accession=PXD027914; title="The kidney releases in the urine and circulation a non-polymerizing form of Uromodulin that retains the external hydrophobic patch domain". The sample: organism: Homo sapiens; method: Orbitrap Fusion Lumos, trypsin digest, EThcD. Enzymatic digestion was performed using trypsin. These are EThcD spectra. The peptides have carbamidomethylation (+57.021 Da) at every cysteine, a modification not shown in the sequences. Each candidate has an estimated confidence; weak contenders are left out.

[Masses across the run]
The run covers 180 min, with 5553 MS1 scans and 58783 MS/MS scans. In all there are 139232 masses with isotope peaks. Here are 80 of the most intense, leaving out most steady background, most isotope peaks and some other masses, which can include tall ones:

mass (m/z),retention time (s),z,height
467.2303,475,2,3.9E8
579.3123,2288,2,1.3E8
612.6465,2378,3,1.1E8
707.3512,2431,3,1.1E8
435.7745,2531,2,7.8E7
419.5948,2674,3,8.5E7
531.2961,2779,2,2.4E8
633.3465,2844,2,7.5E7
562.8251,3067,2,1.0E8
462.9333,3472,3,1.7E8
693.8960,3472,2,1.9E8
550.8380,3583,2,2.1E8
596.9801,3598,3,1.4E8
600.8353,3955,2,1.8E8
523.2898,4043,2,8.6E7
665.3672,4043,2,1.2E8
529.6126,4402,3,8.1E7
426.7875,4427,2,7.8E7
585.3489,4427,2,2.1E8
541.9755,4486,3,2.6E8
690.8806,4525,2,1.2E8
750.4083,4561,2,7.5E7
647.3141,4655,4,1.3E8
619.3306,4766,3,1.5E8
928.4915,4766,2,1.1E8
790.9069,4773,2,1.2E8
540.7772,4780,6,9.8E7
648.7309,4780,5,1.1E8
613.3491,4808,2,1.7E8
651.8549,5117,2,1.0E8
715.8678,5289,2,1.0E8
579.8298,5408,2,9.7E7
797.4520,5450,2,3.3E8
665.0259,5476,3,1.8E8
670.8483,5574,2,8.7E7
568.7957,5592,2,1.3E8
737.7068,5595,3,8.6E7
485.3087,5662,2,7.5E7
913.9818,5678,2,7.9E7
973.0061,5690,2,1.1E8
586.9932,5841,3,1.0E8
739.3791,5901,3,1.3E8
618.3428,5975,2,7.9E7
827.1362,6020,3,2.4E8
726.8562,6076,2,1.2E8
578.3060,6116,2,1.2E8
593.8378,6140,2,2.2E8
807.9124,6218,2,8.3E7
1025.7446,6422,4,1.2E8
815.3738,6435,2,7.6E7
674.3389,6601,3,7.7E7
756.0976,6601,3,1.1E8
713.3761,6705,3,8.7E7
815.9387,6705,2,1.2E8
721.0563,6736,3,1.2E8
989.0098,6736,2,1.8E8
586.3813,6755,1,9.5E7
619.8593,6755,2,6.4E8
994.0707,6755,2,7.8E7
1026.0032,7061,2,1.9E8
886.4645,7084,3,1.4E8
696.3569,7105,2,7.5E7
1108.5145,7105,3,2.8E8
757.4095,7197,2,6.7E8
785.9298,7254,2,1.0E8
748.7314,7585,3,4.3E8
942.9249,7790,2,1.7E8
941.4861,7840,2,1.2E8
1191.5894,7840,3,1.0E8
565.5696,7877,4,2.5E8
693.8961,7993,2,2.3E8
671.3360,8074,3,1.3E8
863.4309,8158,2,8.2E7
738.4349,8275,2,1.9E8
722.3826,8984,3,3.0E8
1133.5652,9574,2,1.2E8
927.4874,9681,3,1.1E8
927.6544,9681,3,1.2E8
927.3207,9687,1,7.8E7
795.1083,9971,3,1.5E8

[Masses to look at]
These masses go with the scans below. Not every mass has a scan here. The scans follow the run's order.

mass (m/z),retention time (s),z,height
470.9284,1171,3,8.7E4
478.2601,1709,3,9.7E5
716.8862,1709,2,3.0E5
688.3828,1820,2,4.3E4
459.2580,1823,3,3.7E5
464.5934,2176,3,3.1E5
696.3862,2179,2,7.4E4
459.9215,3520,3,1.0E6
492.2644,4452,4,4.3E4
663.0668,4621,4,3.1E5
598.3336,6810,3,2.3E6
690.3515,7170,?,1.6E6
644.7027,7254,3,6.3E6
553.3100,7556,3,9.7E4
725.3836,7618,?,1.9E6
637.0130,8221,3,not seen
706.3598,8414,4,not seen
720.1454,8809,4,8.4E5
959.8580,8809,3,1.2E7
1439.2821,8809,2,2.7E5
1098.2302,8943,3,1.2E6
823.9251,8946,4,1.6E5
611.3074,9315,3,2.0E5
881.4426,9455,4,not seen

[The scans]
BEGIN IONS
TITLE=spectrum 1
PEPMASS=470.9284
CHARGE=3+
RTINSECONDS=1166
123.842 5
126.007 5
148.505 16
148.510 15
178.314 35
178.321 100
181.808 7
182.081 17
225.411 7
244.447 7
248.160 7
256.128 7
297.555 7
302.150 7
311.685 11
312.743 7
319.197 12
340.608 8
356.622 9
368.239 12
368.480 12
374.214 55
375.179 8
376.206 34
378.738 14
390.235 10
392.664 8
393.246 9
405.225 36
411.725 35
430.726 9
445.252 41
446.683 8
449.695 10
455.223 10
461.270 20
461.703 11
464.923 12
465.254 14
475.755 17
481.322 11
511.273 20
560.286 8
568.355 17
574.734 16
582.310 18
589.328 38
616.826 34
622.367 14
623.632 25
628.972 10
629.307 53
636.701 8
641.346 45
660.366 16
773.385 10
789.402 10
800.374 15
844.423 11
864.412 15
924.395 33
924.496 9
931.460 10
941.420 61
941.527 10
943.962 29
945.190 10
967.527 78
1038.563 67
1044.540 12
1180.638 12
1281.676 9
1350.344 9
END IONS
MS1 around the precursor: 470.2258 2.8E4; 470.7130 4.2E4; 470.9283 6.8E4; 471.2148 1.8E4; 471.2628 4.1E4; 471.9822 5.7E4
Ions assigned:
ion	m/z
y2	248.160
b6++	311.685
y3	319.197
c3	368.239
z4	374.214
b7++	376.206
y4	390.235
b8++	411.725
y9++	430.726
z5	445.252
y5	461.270
precursor-H2O+++	464.923
precursor-NH3+++	465.254
b9++	475.755
c4	481.322
b10++	511.273
c5	568.355
b12++	582.310
y6	589.328
b6	622.367
c13++	641.346
y7	660.366
z8	773.385
y8	789.402
z9	844.423
z10	931.460
c9	967.527
c10	1038.563
z11	1044.540
c12	1180.638
c13	1281.676
Proposed peptide: RPPLSAEAQAAATK - confident

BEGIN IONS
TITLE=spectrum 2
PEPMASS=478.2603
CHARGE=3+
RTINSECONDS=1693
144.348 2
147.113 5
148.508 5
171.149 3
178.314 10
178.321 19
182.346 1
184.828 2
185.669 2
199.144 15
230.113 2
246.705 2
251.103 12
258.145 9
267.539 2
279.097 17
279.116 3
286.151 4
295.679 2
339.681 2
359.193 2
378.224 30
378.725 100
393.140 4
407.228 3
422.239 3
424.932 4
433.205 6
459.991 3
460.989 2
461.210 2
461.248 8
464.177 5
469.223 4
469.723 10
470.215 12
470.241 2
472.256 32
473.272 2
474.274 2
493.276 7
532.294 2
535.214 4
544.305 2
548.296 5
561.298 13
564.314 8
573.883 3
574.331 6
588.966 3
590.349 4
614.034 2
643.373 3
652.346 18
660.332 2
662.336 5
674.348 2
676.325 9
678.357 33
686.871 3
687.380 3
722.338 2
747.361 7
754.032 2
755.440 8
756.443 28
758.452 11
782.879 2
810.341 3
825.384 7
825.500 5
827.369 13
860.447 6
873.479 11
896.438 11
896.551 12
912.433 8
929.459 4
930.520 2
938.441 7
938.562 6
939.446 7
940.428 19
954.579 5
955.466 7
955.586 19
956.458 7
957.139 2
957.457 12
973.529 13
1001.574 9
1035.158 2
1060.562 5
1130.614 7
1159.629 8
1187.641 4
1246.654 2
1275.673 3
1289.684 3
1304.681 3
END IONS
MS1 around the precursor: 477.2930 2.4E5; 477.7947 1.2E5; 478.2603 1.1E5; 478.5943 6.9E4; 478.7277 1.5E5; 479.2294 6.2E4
Ions assigned:
ion	m/z
y1	147.113
b2	230.113
y6++	295.679
c4	433.205
z5	461.248
b9-NH3++	470.241
precursor-H2O+++	472.256
c5	561.298
z6	574.331
y6	590.349
c13++	652.346
c6	676.325
c7	747.361
z8	758.452
c8	860.447
z9	873.479
c9	973.529
z10	1001.574
c10	1060.562
z11	1130.614
c11	1159.629
z12	1187.641
c12	1246.654
Proposed peptide: QTGEKDALISVSGK - confident
Likely also present: DYNAAFQK/2 at m/z 478.73, with b2 279.097, b3 393.140, y3 422.239, b4 464.177, y4 493.276, b5 535.214, y5 564.314, y6 678.357, b7 810.341

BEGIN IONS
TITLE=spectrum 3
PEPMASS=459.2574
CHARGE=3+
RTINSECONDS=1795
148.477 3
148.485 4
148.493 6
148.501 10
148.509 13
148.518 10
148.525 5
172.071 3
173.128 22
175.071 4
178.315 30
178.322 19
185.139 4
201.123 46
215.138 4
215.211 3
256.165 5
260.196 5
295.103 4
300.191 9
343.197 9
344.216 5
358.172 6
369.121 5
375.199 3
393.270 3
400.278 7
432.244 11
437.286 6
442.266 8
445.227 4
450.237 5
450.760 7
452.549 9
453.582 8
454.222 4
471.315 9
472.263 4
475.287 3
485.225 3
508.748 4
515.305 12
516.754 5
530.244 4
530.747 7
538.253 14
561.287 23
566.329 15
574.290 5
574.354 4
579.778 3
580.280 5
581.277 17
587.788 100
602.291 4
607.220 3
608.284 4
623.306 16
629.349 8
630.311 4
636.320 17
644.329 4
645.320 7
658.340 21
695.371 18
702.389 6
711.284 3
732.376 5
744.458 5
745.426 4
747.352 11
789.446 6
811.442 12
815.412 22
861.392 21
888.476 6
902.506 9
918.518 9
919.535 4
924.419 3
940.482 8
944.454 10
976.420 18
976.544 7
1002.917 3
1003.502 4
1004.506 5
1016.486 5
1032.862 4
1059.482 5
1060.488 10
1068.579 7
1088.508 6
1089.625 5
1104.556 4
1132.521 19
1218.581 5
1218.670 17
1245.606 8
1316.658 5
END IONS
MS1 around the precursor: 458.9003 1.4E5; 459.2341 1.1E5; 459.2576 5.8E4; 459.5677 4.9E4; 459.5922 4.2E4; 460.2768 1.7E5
Ions assigned:
ion	m/z
c3	437.286
precursor-NH3+++	453.582
z4	472.263
c4	566.329
c5	695.371
z7	811.442
b7	888.476
z8	940.482
c8	976.544
z9	1068.579
c9	1089.625
c10	1218.670
Proposed peptide: KYKEELPALER - probable

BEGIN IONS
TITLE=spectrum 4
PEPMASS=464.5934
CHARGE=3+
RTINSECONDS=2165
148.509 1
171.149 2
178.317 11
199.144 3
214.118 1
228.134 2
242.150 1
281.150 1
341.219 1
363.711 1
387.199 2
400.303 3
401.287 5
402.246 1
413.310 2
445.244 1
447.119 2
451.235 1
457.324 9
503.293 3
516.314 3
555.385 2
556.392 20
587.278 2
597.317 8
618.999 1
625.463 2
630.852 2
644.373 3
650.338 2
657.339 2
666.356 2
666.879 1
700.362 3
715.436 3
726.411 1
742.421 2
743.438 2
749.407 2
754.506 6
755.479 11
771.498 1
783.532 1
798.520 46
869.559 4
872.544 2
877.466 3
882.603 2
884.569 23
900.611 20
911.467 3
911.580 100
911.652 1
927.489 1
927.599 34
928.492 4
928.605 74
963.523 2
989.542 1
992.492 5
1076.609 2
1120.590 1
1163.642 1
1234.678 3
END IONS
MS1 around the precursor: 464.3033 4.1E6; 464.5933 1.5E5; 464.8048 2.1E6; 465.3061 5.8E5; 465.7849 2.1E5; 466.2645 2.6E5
Ions assigned:
ion	m/z
a2	171.149
b2	199.144
b7++	363.711
c4	401.287
b8++	445.244
y5	503.293
c5	516.314
y11++	597.317
c6	644.373
z6	650.338
y6	666.356
b7	726.411
c7	743.438
z7	749.407
z8	877.466
b9-H2O	928.492
c9	963.523
z9	992.492
c10	1076.609
z10	1120.590
c11	1163.642
c12	1234.678
Proposed peptide: VVGKDQVYGLSAR - probable

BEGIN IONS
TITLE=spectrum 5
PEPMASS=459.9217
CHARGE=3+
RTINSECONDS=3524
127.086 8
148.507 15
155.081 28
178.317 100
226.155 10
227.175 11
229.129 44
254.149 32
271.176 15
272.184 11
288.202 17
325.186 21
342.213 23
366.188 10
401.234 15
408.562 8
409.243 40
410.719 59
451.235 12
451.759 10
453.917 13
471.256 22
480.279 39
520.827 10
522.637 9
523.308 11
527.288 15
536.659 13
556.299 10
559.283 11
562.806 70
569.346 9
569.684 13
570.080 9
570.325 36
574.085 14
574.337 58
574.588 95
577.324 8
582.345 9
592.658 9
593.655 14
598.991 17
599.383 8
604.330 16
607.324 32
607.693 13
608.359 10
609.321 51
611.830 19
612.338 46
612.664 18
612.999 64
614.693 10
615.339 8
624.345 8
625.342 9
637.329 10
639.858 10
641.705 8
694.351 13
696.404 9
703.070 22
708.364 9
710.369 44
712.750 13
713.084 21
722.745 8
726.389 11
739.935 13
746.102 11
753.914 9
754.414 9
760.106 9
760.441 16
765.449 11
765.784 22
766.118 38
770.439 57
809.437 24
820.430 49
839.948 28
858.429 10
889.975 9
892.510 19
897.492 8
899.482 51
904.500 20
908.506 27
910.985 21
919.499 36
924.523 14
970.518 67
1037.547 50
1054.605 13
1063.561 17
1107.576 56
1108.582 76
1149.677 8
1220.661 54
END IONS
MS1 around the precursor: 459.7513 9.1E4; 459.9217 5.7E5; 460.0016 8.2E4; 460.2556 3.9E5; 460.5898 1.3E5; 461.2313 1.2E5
Ions assigned:
ion	m/z
a2	127.086
b2	155.081
a3	226.155
b3	254.149
c3	271.176
z2	272.184
y2	288.202
b4	325.186
c4	342.213
y11+++	408.562
z3	409.243
precursor-H2O+++	453.917
c5	471.256
z4	480.279
y9++	527.288
y10++	562.806
c6	570.325
z11++	604.330
y5-H2O	607.324
z5	609.321
y11++	612.338
y5	625.342
z6	710.369
y6	726.389
c8	770.439
z7	809.437
c9	899.482
z8	908.506
y8	924.523
c10	970.518
z9	1037.547
c11	1107.576
z10	1108.582
c12	1220.661
Proposed peptide: GPVAEVVTEAHLR - confident

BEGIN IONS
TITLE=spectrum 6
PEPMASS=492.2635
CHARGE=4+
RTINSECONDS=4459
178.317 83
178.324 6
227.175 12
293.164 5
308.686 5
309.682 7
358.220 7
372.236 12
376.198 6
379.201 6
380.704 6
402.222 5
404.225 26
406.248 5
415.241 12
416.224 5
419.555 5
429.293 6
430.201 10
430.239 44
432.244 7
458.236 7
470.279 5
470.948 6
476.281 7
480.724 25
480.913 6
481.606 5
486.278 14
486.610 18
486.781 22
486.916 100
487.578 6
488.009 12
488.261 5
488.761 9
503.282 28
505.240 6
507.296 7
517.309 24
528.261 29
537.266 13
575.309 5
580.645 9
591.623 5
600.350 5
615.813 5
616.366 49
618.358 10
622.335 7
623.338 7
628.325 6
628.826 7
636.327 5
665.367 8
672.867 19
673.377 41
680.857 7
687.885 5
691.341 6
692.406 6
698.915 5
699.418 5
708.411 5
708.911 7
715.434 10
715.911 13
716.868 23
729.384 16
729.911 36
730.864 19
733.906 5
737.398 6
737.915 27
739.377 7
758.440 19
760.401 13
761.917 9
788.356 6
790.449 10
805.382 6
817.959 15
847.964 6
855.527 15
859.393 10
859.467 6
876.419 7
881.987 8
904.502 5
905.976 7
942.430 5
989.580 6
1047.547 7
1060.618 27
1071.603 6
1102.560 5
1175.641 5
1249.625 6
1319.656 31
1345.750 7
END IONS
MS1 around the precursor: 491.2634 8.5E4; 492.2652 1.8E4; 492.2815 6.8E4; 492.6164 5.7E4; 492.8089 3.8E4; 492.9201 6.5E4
Ions assigned: none made
Proposed peptide: none found
Part of the spectrum fits: NPFESVNATLTQR/3 at m/z 492.92, with y3 404.225, y4 517.309, y5 618.358, b7 788.356, b8 859.393

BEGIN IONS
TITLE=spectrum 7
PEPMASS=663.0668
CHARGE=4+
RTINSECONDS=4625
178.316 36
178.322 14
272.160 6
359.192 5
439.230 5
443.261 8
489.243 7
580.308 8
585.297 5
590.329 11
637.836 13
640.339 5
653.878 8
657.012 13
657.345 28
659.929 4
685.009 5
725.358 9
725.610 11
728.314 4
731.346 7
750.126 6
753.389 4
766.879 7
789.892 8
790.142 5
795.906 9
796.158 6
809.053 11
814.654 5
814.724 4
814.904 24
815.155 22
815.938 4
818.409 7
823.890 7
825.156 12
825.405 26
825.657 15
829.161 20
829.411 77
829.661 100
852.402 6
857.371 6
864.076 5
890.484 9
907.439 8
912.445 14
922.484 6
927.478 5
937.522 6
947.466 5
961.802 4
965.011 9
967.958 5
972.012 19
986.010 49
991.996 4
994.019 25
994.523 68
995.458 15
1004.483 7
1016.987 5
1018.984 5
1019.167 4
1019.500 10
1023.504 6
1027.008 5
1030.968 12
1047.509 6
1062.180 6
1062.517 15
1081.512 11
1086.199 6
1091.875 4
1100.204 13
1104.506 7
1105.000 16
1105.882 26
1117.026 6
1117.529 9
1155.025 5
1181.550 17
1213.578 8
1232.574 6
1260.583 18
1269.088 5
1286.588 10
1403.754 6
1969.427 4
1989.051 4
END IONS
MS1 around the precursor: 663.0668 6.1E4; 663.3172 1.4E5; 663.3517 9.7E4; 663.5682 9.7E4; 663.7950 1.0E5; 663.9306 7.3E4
Ions assigned:
ion	m/z
c4	443.261
z5	489.243
c5	590.329
c11++	637.836
c14++	823.890
c15++	852.402
z16++	857.371
c8	937.522
z9	947.466
z10	1004.483
c18++	1016.987
z19++	1030.968
c19++	1081.512
z20++	1104.506
z20++ isotope	1105.000
c20++	1117.026
c20++ isotope	1117.529
z21++	1155.025
c21++	1181.550
y12	1232.574
c23++	1260.583
Proposed peptide: PQVTFLPHAEHCPDGMVVEAETGK - confident

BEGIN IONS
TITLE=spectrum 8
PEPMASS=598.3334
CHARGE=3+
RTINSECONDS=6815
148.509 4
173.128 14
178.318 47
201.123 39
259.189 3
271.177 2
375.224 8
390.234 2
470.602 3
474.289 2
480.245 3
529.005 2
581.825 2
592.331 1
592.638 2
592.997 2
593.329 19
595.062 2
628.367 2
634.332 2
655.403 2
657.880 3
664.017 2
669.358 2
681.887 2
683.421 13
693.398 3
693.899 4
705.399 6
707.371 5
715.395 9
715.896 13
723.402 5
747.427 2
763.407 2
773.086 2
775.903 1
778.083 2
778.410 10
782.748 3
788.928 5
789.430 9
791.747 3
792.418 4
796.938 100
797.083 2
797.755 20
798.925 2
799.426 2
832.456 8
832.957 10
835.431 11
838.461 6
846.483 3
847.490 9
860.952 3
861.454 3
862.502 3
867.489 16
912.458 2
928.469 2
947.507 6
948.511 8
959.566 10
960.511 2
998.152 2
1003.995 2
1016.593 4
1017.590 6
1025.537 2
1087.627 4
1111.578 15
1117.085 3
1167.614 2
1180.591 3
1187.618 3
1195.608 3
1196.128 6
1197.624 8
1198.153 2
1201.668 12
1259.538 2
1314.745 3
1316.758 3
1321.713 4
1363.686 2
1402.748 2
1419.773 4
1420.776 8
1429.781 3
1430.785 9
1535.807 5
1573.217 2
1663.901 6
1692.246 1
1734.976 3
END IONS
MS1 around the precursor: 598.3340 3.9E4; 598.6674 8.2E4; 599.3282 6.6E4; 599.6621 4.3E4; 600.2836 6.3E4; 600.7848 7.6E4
Ions assigned:
ion	m/z
a2	173.128
b2	201.123
z2	259.189
z3+H	375.224
y3	390.234
z4+H	474.289
c4	480.245
precursor-H2O+++	592.331
c5	593.329
z12++	657.880
z6	683.421
c6	707.371
z13++	715.395
z13++ isotope	715.896
y13++	723.402
c7	778.410
z14++	788.928
z14++ isotope	789.430
y14++	796.938
c15++	832.456
c15++ isotope	832.957
c8	835.431
z15++	838.461
z7	846.483
z7+H	847.490
y7	862.502
c9-H	947.507
c9	948.511
z8	959.566
z9	1016.593
z9+H	1017.590
z10	1087.627
c10	1111.578
z11	1201.668
z12	1314.745
c12	1321.713
c13-H	1419.773
c13	1420.776
z13	1429.781
z13+H	1430.785
c14	1535.807
c15	1663.901
Proposed peptide: TVFDLNAGIYLPVDKK - confident

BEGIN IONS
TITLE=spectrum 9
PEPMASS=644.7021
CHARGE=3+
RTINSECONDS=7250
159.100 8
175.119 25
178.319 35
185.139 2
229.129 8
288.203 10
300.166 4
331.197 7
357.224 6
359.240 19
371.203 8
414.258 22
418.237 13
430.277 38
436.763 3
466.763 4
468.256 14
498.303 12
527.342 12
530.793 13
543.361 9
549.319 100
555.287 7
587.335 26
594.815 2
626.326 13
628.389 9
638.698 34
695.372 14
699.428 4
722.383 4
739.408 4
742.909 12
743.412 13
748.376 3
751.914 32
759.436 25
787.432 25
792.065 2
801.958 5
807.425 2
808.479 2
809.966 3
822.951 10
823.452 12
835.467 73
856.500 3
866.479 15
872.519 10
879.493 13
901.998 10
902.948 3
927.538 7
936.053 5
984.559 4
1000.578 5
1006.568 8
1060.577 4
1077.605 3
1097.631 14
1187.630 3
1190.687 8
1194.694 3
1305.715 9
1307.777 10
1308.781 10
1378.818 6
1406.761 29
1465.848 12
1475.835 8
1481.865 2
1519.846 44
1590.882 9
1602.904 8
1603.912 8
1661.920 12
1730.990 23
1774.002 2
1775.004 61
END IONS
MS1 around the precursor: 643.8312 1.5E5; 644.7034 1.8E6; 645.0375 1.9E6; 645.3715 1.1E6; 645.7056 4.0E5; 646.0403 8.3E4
Ions assigned:
ion	m/z
z1	159.100
y1	175.119
y2	288.203
c3	331.197
y3	359.240
z4	414.258
b8++	418.237
y4	430.277
y8++	436.763
b9++	466.763
c4	468.256
z5	527.342
b11++	530.793
y5	543.361
y11++	549.319
c5	555.287
b12++	587.335
c6	626.326
z6	628.389
precursor-H2O+++	638.698
b14++	695.372
b7	722.383
c7	739.408
b15-H2O++	742.909
z7	743.412
b15++	751.914
y7	759.436
b16++	787.432
z16++	801.958
y16++	809.966
b17++	822.951
b17++ isotope	823.452
b8	835.467
z8	856.500
z17++	866.479
y8	872.519
b18++	879.493
z18++	901.998
z9	927.538
z10	984.559
y10	1000.578
c10	1006.568
b11	1060.577
c11	1077.605
y11	1097.631
c12	1190.687
z12	1194.694
c13	1305.715
z13	1307.777
z13+H	1308.781
z14	1378.818
c14	1406.761
z15	1465.848
y15	1481.865
c15	1519.846
c16	1590.882
z16	1602.904
z16+H	1603.912
c17	1661.920
c18-H	1774.002
c18	1775.004
Proposed peptide: IAEHSALIPGALDTIAALR - confident

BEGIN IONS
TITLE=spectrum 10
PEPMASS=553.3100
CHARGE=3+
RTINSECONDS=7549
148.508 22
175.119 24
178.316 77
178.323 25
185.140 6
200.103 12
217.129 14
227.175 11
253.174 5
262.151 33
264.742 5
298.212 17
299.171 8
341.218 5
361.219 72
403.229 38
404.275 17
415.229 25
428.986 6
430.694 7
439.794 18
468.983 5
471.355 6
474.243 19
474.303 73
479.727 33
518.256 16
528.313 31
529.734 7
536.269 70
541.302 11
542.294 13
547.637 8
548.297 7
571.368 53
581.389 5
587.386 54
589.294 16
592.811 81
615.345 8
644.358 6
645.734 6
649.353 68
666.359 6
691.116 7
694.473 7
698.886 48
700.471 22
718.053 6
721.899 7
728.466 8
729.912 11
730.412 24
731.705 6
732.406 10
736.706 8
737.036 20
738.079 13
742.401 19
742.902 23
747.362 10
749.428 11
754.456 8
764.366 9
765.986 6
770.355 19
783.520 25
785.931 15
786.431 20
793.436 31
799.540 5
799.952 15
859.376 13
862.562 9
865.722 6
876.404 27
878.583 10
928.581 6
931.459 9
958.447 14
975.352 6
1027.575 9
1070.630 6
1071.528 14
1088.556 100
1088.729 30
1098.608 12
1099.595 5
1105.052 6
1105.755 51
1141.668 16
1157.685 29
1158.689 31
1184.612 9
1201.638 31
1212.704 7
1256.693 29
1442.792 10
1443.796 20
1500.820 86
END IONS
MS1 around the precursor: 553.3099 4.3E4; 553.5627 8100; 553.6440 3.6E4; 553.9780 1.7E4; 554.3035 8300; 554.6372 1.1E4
Ions assigned:
ion	m/z
y1	175.119
b2	200.103
c2	217.129
internal LL	227.175
y2	262.151
b3	299.171
y3	361.219
c4	403.229
y4	474.303
c5	518.256
precursor-NH3+++	547.637
z5	571.368
y5	587.386
c6	589.294
y6	700.471
z14++	721.899
y14++	729.912
c8	747.362
z7	783.520
z15++	785.931
z15++ isotope	786.431
y7	799.540
b9	859.376
c9	876.404
y8	928.581
b10	958.447
z10	1070.630
b11	1071.528
c11	1088.556
z11	1141.668
y11	1157.685
y11 isotope	1158.689
b12	1184.612
c12	1201.638
z12	1256.693
z14	1442.792
z14+H	1443.796
c15	1500.820
Proposed peptide: AQVSDASAEVLLLVSR - confident

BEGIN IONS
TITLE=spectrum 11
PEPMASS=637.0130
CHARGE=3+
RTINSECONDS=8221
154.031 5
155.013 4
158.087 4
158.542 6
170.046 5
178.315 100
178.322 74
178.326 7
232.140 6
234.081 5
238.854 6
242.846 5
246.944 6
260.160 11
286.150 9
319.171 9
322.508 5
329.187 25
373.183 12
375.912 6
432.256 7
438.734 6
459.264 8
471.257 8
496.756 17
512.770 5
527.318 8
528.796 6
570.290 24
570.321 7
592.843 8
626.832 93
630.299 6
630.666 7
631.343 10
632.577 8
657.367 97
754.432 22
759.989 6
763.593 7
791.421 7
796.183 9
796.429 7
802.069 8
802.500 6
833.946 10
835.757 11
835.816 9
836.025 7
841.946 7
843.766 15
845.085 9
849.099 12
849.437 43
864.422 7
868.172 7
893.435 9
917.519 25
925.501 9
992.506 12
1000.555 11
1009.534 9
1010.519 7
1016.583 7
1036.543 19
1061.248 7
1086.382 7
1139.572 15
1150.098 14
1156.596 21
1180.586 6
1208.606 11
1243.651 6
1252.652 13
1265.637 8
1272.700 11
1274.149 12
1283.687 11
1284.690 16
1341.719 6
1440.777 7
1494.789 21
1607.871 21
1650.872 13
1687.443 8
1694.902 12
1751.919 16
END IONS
Ions assigned:
ion	m/z
y2	232.140
c2	260.160
y3	319.171
y6++	329.187
y4	432.256
y8++	459.264
c4	471.257
c5	570.321
y11++	592.843
y6	657.367
z7	754.432
y16++	833.946
b9	893.435
y8	917.519
b10	992.506
c10	1009.534
y9	1016.583
b11	1139.572
c11	1156.596
b12	1252.652
z12	1283.687
z12+H	1284.690
z13+H	1341.719
z14+H	1440.777
c14	1494.789
c15	1607.871
z16	1650.872
c16	1694.902
c17	1751.919
Proposed peptide: LENPVGDPAVFLPQLSGR - confident

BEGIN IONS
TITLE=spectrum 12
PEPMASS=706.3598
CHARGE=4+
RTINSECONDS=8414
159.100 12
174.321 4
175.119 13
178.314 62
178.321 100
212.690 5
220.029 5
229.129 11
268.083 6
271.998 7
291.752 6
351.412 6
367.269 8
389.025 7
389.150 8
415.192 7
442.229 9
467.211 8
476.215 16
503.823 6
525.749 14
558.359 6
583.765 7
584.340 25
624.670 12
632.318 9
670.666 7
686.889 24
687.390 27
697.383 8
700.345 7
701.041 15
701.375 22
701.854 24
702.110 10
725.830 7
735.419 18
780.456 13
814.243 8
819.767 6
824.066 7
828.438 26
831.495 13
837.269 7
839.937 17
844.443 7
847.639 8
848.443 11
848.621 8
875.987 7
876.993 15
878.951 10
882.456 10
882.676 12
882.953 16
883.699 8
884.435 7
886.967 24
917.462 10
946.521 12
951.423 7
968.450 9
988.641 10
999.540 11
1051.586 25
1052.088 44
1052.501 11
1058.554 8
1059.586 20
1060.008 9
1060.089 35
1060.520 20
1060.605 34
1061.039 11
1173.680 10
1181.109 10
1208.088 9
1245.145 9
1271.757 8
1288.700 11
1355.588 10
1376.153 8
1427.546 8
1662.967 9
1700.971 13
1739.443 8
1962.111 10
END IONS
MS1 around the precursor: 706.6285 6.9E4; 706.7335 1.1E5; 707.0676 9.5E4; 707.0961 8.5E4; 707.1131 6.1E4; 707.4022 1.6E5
Ions assigned:
ion	m/z
z1	159.100
y1	175.119
b4	389.150
y18+++	624.670
y13++	686.889
y13++ isotope	687.390
precursor-H2O++++	701.854
precursor-H2O++++ isotope	702.110
z14++	735.419
z17++	878.951
y17++	886.967
b9	951.423
c9	968.450
z22++	1181.109
z24++	1245.145
Proposed peptide: MADAGYQTIVDGDIPVLPLANDAGHLR - probable

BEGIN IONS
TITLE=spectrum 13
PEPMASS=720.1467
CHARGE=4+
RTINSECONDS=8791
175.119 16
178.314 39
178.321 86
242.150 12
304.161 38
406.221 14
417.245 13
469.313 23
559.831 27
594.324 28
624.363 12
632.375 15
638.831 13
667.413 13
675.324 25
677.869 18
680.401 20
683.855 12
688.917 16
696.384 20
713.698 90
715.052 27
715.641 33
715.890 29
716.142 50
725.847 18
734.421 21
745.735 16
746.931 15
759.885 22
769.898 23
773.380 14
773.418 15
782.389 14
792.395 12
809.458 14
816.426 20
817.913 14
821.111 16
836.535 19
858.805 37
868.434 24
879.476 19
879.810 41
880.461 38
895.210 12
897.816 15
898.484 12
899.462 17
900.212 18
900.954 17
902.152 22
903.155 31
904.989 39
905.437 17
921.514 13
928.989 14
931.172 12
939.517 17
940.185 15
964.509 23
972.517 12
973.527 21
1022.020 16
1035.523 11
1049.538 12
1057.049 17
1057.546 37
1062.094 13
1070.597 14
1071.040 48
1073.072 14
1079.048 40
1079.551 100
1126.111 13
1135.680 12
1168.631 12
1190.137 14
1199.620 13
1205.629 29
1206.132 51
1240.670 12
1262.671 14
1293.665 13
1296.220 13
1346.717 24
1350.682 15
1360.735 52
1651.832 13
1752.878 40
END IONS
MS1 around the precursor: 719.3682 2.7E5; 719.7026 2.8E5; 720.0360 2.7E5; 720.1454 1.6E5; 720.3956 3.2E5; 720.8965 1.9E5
Ions assigned:
ion	m/z
y1	175.119
b3	242.150
y2	304.161
y3	417.245
c5	469.313
b12++	559.831
c13++	632.375
b14++	680.401
c14++	688.917
precursor-H2O++++	715.641
precursor-NH3++++	715.890
precursor-NH3++++ isotope	716.142
y13++	759.885
y6	773.418
y14++	816.426
c9	836.535
y24+++	879.476
y24+++ isotope	879.810
y15++	880.461
z25+++	897.816
y25+++	903.155
c18++	904.989
z16++	928.989
z17++	964.509
y17++	972.517
y8	973.527
z18++	1022.020
z19++	1057.546
z9	1070.597
c22++	1126.111
c12	1135.680
c23++	1190.137
z22++	1205.629
z22++ isotope	1206.132
c25++	1296.220
c26++	1360.735
Proposed peptide: AVAPLKPAADAIQLDSTELSIEQVLER - confident

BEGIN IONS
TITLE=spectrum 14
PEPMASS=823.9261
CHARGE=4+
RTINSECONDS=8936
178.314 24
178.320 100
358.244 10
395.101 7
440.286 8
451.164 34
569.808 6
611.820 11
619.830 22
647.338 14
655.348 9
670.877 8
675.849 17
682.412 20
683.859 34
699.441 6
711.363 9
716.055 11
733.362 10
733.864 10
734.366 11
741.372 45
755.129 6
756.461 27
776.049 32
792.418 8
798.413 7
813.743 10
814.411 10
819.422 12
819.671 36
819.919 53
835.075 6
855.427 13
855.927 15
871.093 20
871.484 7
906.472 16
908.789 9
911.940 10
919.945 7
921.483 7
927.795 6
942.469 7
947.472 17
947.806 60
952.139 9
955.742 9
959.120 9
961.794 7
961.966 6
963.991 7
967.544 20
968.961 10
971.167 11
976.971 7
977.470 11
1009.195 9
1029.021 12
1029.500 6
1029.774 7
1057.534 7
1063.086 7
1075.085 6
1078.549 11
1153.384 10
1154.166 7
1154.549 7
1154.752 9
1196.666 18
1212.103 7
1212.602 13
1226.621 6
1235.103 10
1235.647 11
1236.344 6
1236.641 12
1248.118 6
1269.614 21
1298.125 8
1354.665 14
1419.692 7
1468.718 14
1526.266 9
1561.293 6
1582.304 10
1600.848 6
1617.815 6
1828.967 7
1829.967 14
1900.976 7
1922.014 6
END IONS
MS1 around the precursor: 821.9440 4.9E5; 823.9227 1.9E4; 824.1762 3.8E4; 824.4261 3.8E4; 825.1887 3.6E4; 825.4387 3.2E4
Ions assigned:
ion	m/z
c3	358.244
b4	440.286
z11++	611.820
y11++	619.830
z12++	647.338
y12++	655.348
z13++	675.849
b6	682.412
y13++	683.859
c6	699.441
z14++	733.362
z14++ isotope	733.864
z14++ 2nd isotope	734.366
y14++	741.372
c7	756.461
y21+++	776.049
y22+++	813.743
precursor-H2O++++	819.422
precursor-NH3++++	819.671
precursor-NH3++++ isotope	819.919
y16++	855.427
y16++ isotope	855.927
y24+++	871.093
c8	871.484
y25+++	908.789
z17++	911.940
y17++	919.945
b9	967.544
z18++	968.961
y18++	976.971
y18++ isotope	977.470
z22++	1212.103
z22++ isotope	1212.602
z23++	1269.614
z24++	1298.125
z25++	1354.665
z27++	1468.718
c29++	1582.304
c14	1600.848
c16	1828.967
c16 isotope	1829.967
Proposed peptide: LNIVEIGDLPLYNEDIDGATPPAAYSTFRK - confident

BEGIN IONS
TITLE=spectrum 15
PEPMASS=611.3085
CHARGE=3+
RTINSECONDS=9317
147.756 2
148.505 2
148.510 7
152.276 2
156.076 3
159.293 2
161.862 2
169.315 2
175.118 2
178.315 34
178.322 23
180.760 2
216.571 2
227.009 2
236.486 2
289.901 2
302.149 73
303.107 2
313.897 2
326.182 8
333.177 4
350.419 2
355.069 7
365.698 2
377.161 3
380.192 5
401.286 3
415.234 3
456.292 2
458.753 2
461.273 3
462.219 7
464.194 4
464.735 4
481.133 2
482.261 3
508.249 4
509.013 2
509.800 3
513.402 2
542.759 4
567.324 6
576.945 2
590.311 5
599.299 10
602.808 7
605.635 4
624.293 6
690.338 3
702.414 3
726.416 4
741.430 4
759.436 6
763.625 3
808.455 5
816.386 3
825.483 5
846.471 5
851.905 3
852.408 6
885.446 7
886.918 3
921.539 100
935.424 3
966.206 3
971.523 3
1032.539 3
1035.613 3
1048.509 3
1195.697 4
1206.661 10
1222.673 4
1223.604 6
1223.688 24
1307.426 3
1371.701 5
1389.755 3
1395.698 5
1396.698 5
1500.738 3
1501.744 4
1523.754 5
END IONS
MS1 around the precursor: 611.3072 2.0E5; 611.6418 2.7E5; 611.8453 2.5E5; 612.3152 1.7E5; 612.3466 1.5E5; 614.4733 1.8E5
Ions assigned:
ion	m/z
y1	156.076
y3	326.182
c3	333.177
y6++	365.698
c4	462.219
y5	567.324
precursor-NH3+++	605.635
z16++	851.905
z16++ isotope	852.408
z13	1371.701
c13	1395.698
c13 isotope	1396.698
z14	1500.738
z14+H	1501.744
c14	1523.754
Proposed peptide: LSDEDIAAISSYIQGLH - possible; else LSDEDIAALSSYIQGLH - possible

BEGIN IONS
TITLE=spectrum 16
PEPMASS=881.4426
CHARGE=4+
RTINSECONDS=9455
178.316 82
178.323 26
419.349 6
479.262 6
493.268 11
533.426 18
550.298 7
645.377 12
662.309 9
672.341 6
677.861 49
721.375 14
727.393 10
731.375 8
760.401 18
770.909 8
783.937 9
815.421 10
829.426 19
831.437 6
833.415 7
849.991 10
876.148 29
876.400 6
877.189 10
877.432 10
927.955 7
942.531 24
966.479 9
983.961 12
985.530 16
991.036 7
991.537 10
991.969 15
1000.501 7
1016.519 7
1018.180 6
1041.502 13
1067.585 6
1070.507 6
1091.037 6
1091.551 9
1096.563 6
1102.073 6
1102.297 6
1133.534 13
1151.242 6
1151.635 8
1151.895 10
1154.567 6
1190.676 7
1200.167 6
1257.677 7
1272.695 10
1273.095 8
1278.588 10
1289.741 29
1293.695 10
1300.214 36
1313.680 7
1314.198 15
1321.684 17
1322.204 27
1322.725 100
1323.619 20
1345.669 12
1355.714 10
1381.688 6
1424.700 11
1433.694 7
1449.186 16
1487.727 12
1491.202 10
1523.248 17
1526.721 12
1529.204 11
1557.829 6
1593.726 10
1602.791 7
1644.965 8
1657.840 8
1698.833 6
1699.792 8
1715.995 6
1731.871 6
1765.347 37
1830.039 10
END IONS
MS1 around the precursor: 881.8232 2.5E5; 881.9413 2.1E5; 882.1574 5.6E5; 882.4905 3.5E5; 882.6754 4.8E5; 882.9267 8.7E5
Ions assigned:
ion	m/z
c5	479.262
c6	550.298
b10	833.415
precursor-NH3++++	877.189
z17++	983.961
y17++	991.969
y18++	1041.502
y19++	1091.037
y26++	1345.669
y28++	1424.700
z30++	1487.727
z31++	1523.248
c19	1557.829
Proposed peptide: FGVSAAAASAGPAAAAAVVEEQTEFNVMLTEAGEKK - possible

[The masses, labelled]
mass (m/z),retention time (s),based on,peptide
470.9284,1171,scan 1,RPPLSAEAQAAATK
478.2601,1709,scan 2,QTGEKDALISVSGK
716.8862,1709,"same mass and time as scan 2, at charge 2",QTGEKDALISVSGK
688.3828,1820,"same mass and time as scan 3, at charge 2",KYKEELPALER
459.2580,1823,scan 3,KYKEELPALER
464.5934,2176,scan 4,VVGKDQVYGLSAR
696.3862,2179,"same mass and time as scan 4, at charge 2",VVGKDQVYGLSAR
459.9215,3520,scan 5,GPVAEVVTEAHLR
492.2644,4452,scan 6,not assigned
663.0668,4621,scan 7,PQVTFLPHAEHCPDGMVVEAETGK
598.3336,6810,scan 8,TVFDLNAGIYLPVDKK
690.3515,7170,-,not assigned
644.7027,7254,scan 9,IAEHSALIPGALDTIAALR
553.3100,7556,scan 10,AQVSDASAEVLLLVSR
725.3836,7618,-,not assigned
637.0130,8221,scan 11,LENPVGDPAVFLPQLSGR
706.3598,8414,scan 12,MADAGYQTIVDGDIPVLPLANDAGHLR
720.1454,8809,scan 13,AVAPLKPAADAIQLDSTELSIEQVLER
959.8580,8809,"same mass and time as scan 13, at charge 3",AVAPLKPAADAIQLDSTELSIEQVLER
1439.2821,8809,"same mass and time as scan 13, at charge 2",AVAPLKPAADAIQLDSTELSIEQVLER
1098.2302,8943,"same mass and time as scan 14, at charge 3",LNIVEIGDLPLYNEDIDGATPPAAYSTFRK
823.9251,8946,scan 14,LNIVEIGDLPLYNEDIDGATPPAAYSTFRK
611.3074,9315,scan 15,LSDEDIAAISSYIQGLH (I or L uncertain)
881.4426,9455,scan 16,FGVSAAAASAGPAAAAAVVEEQTEFNVMLTEAGEKK (uncertain)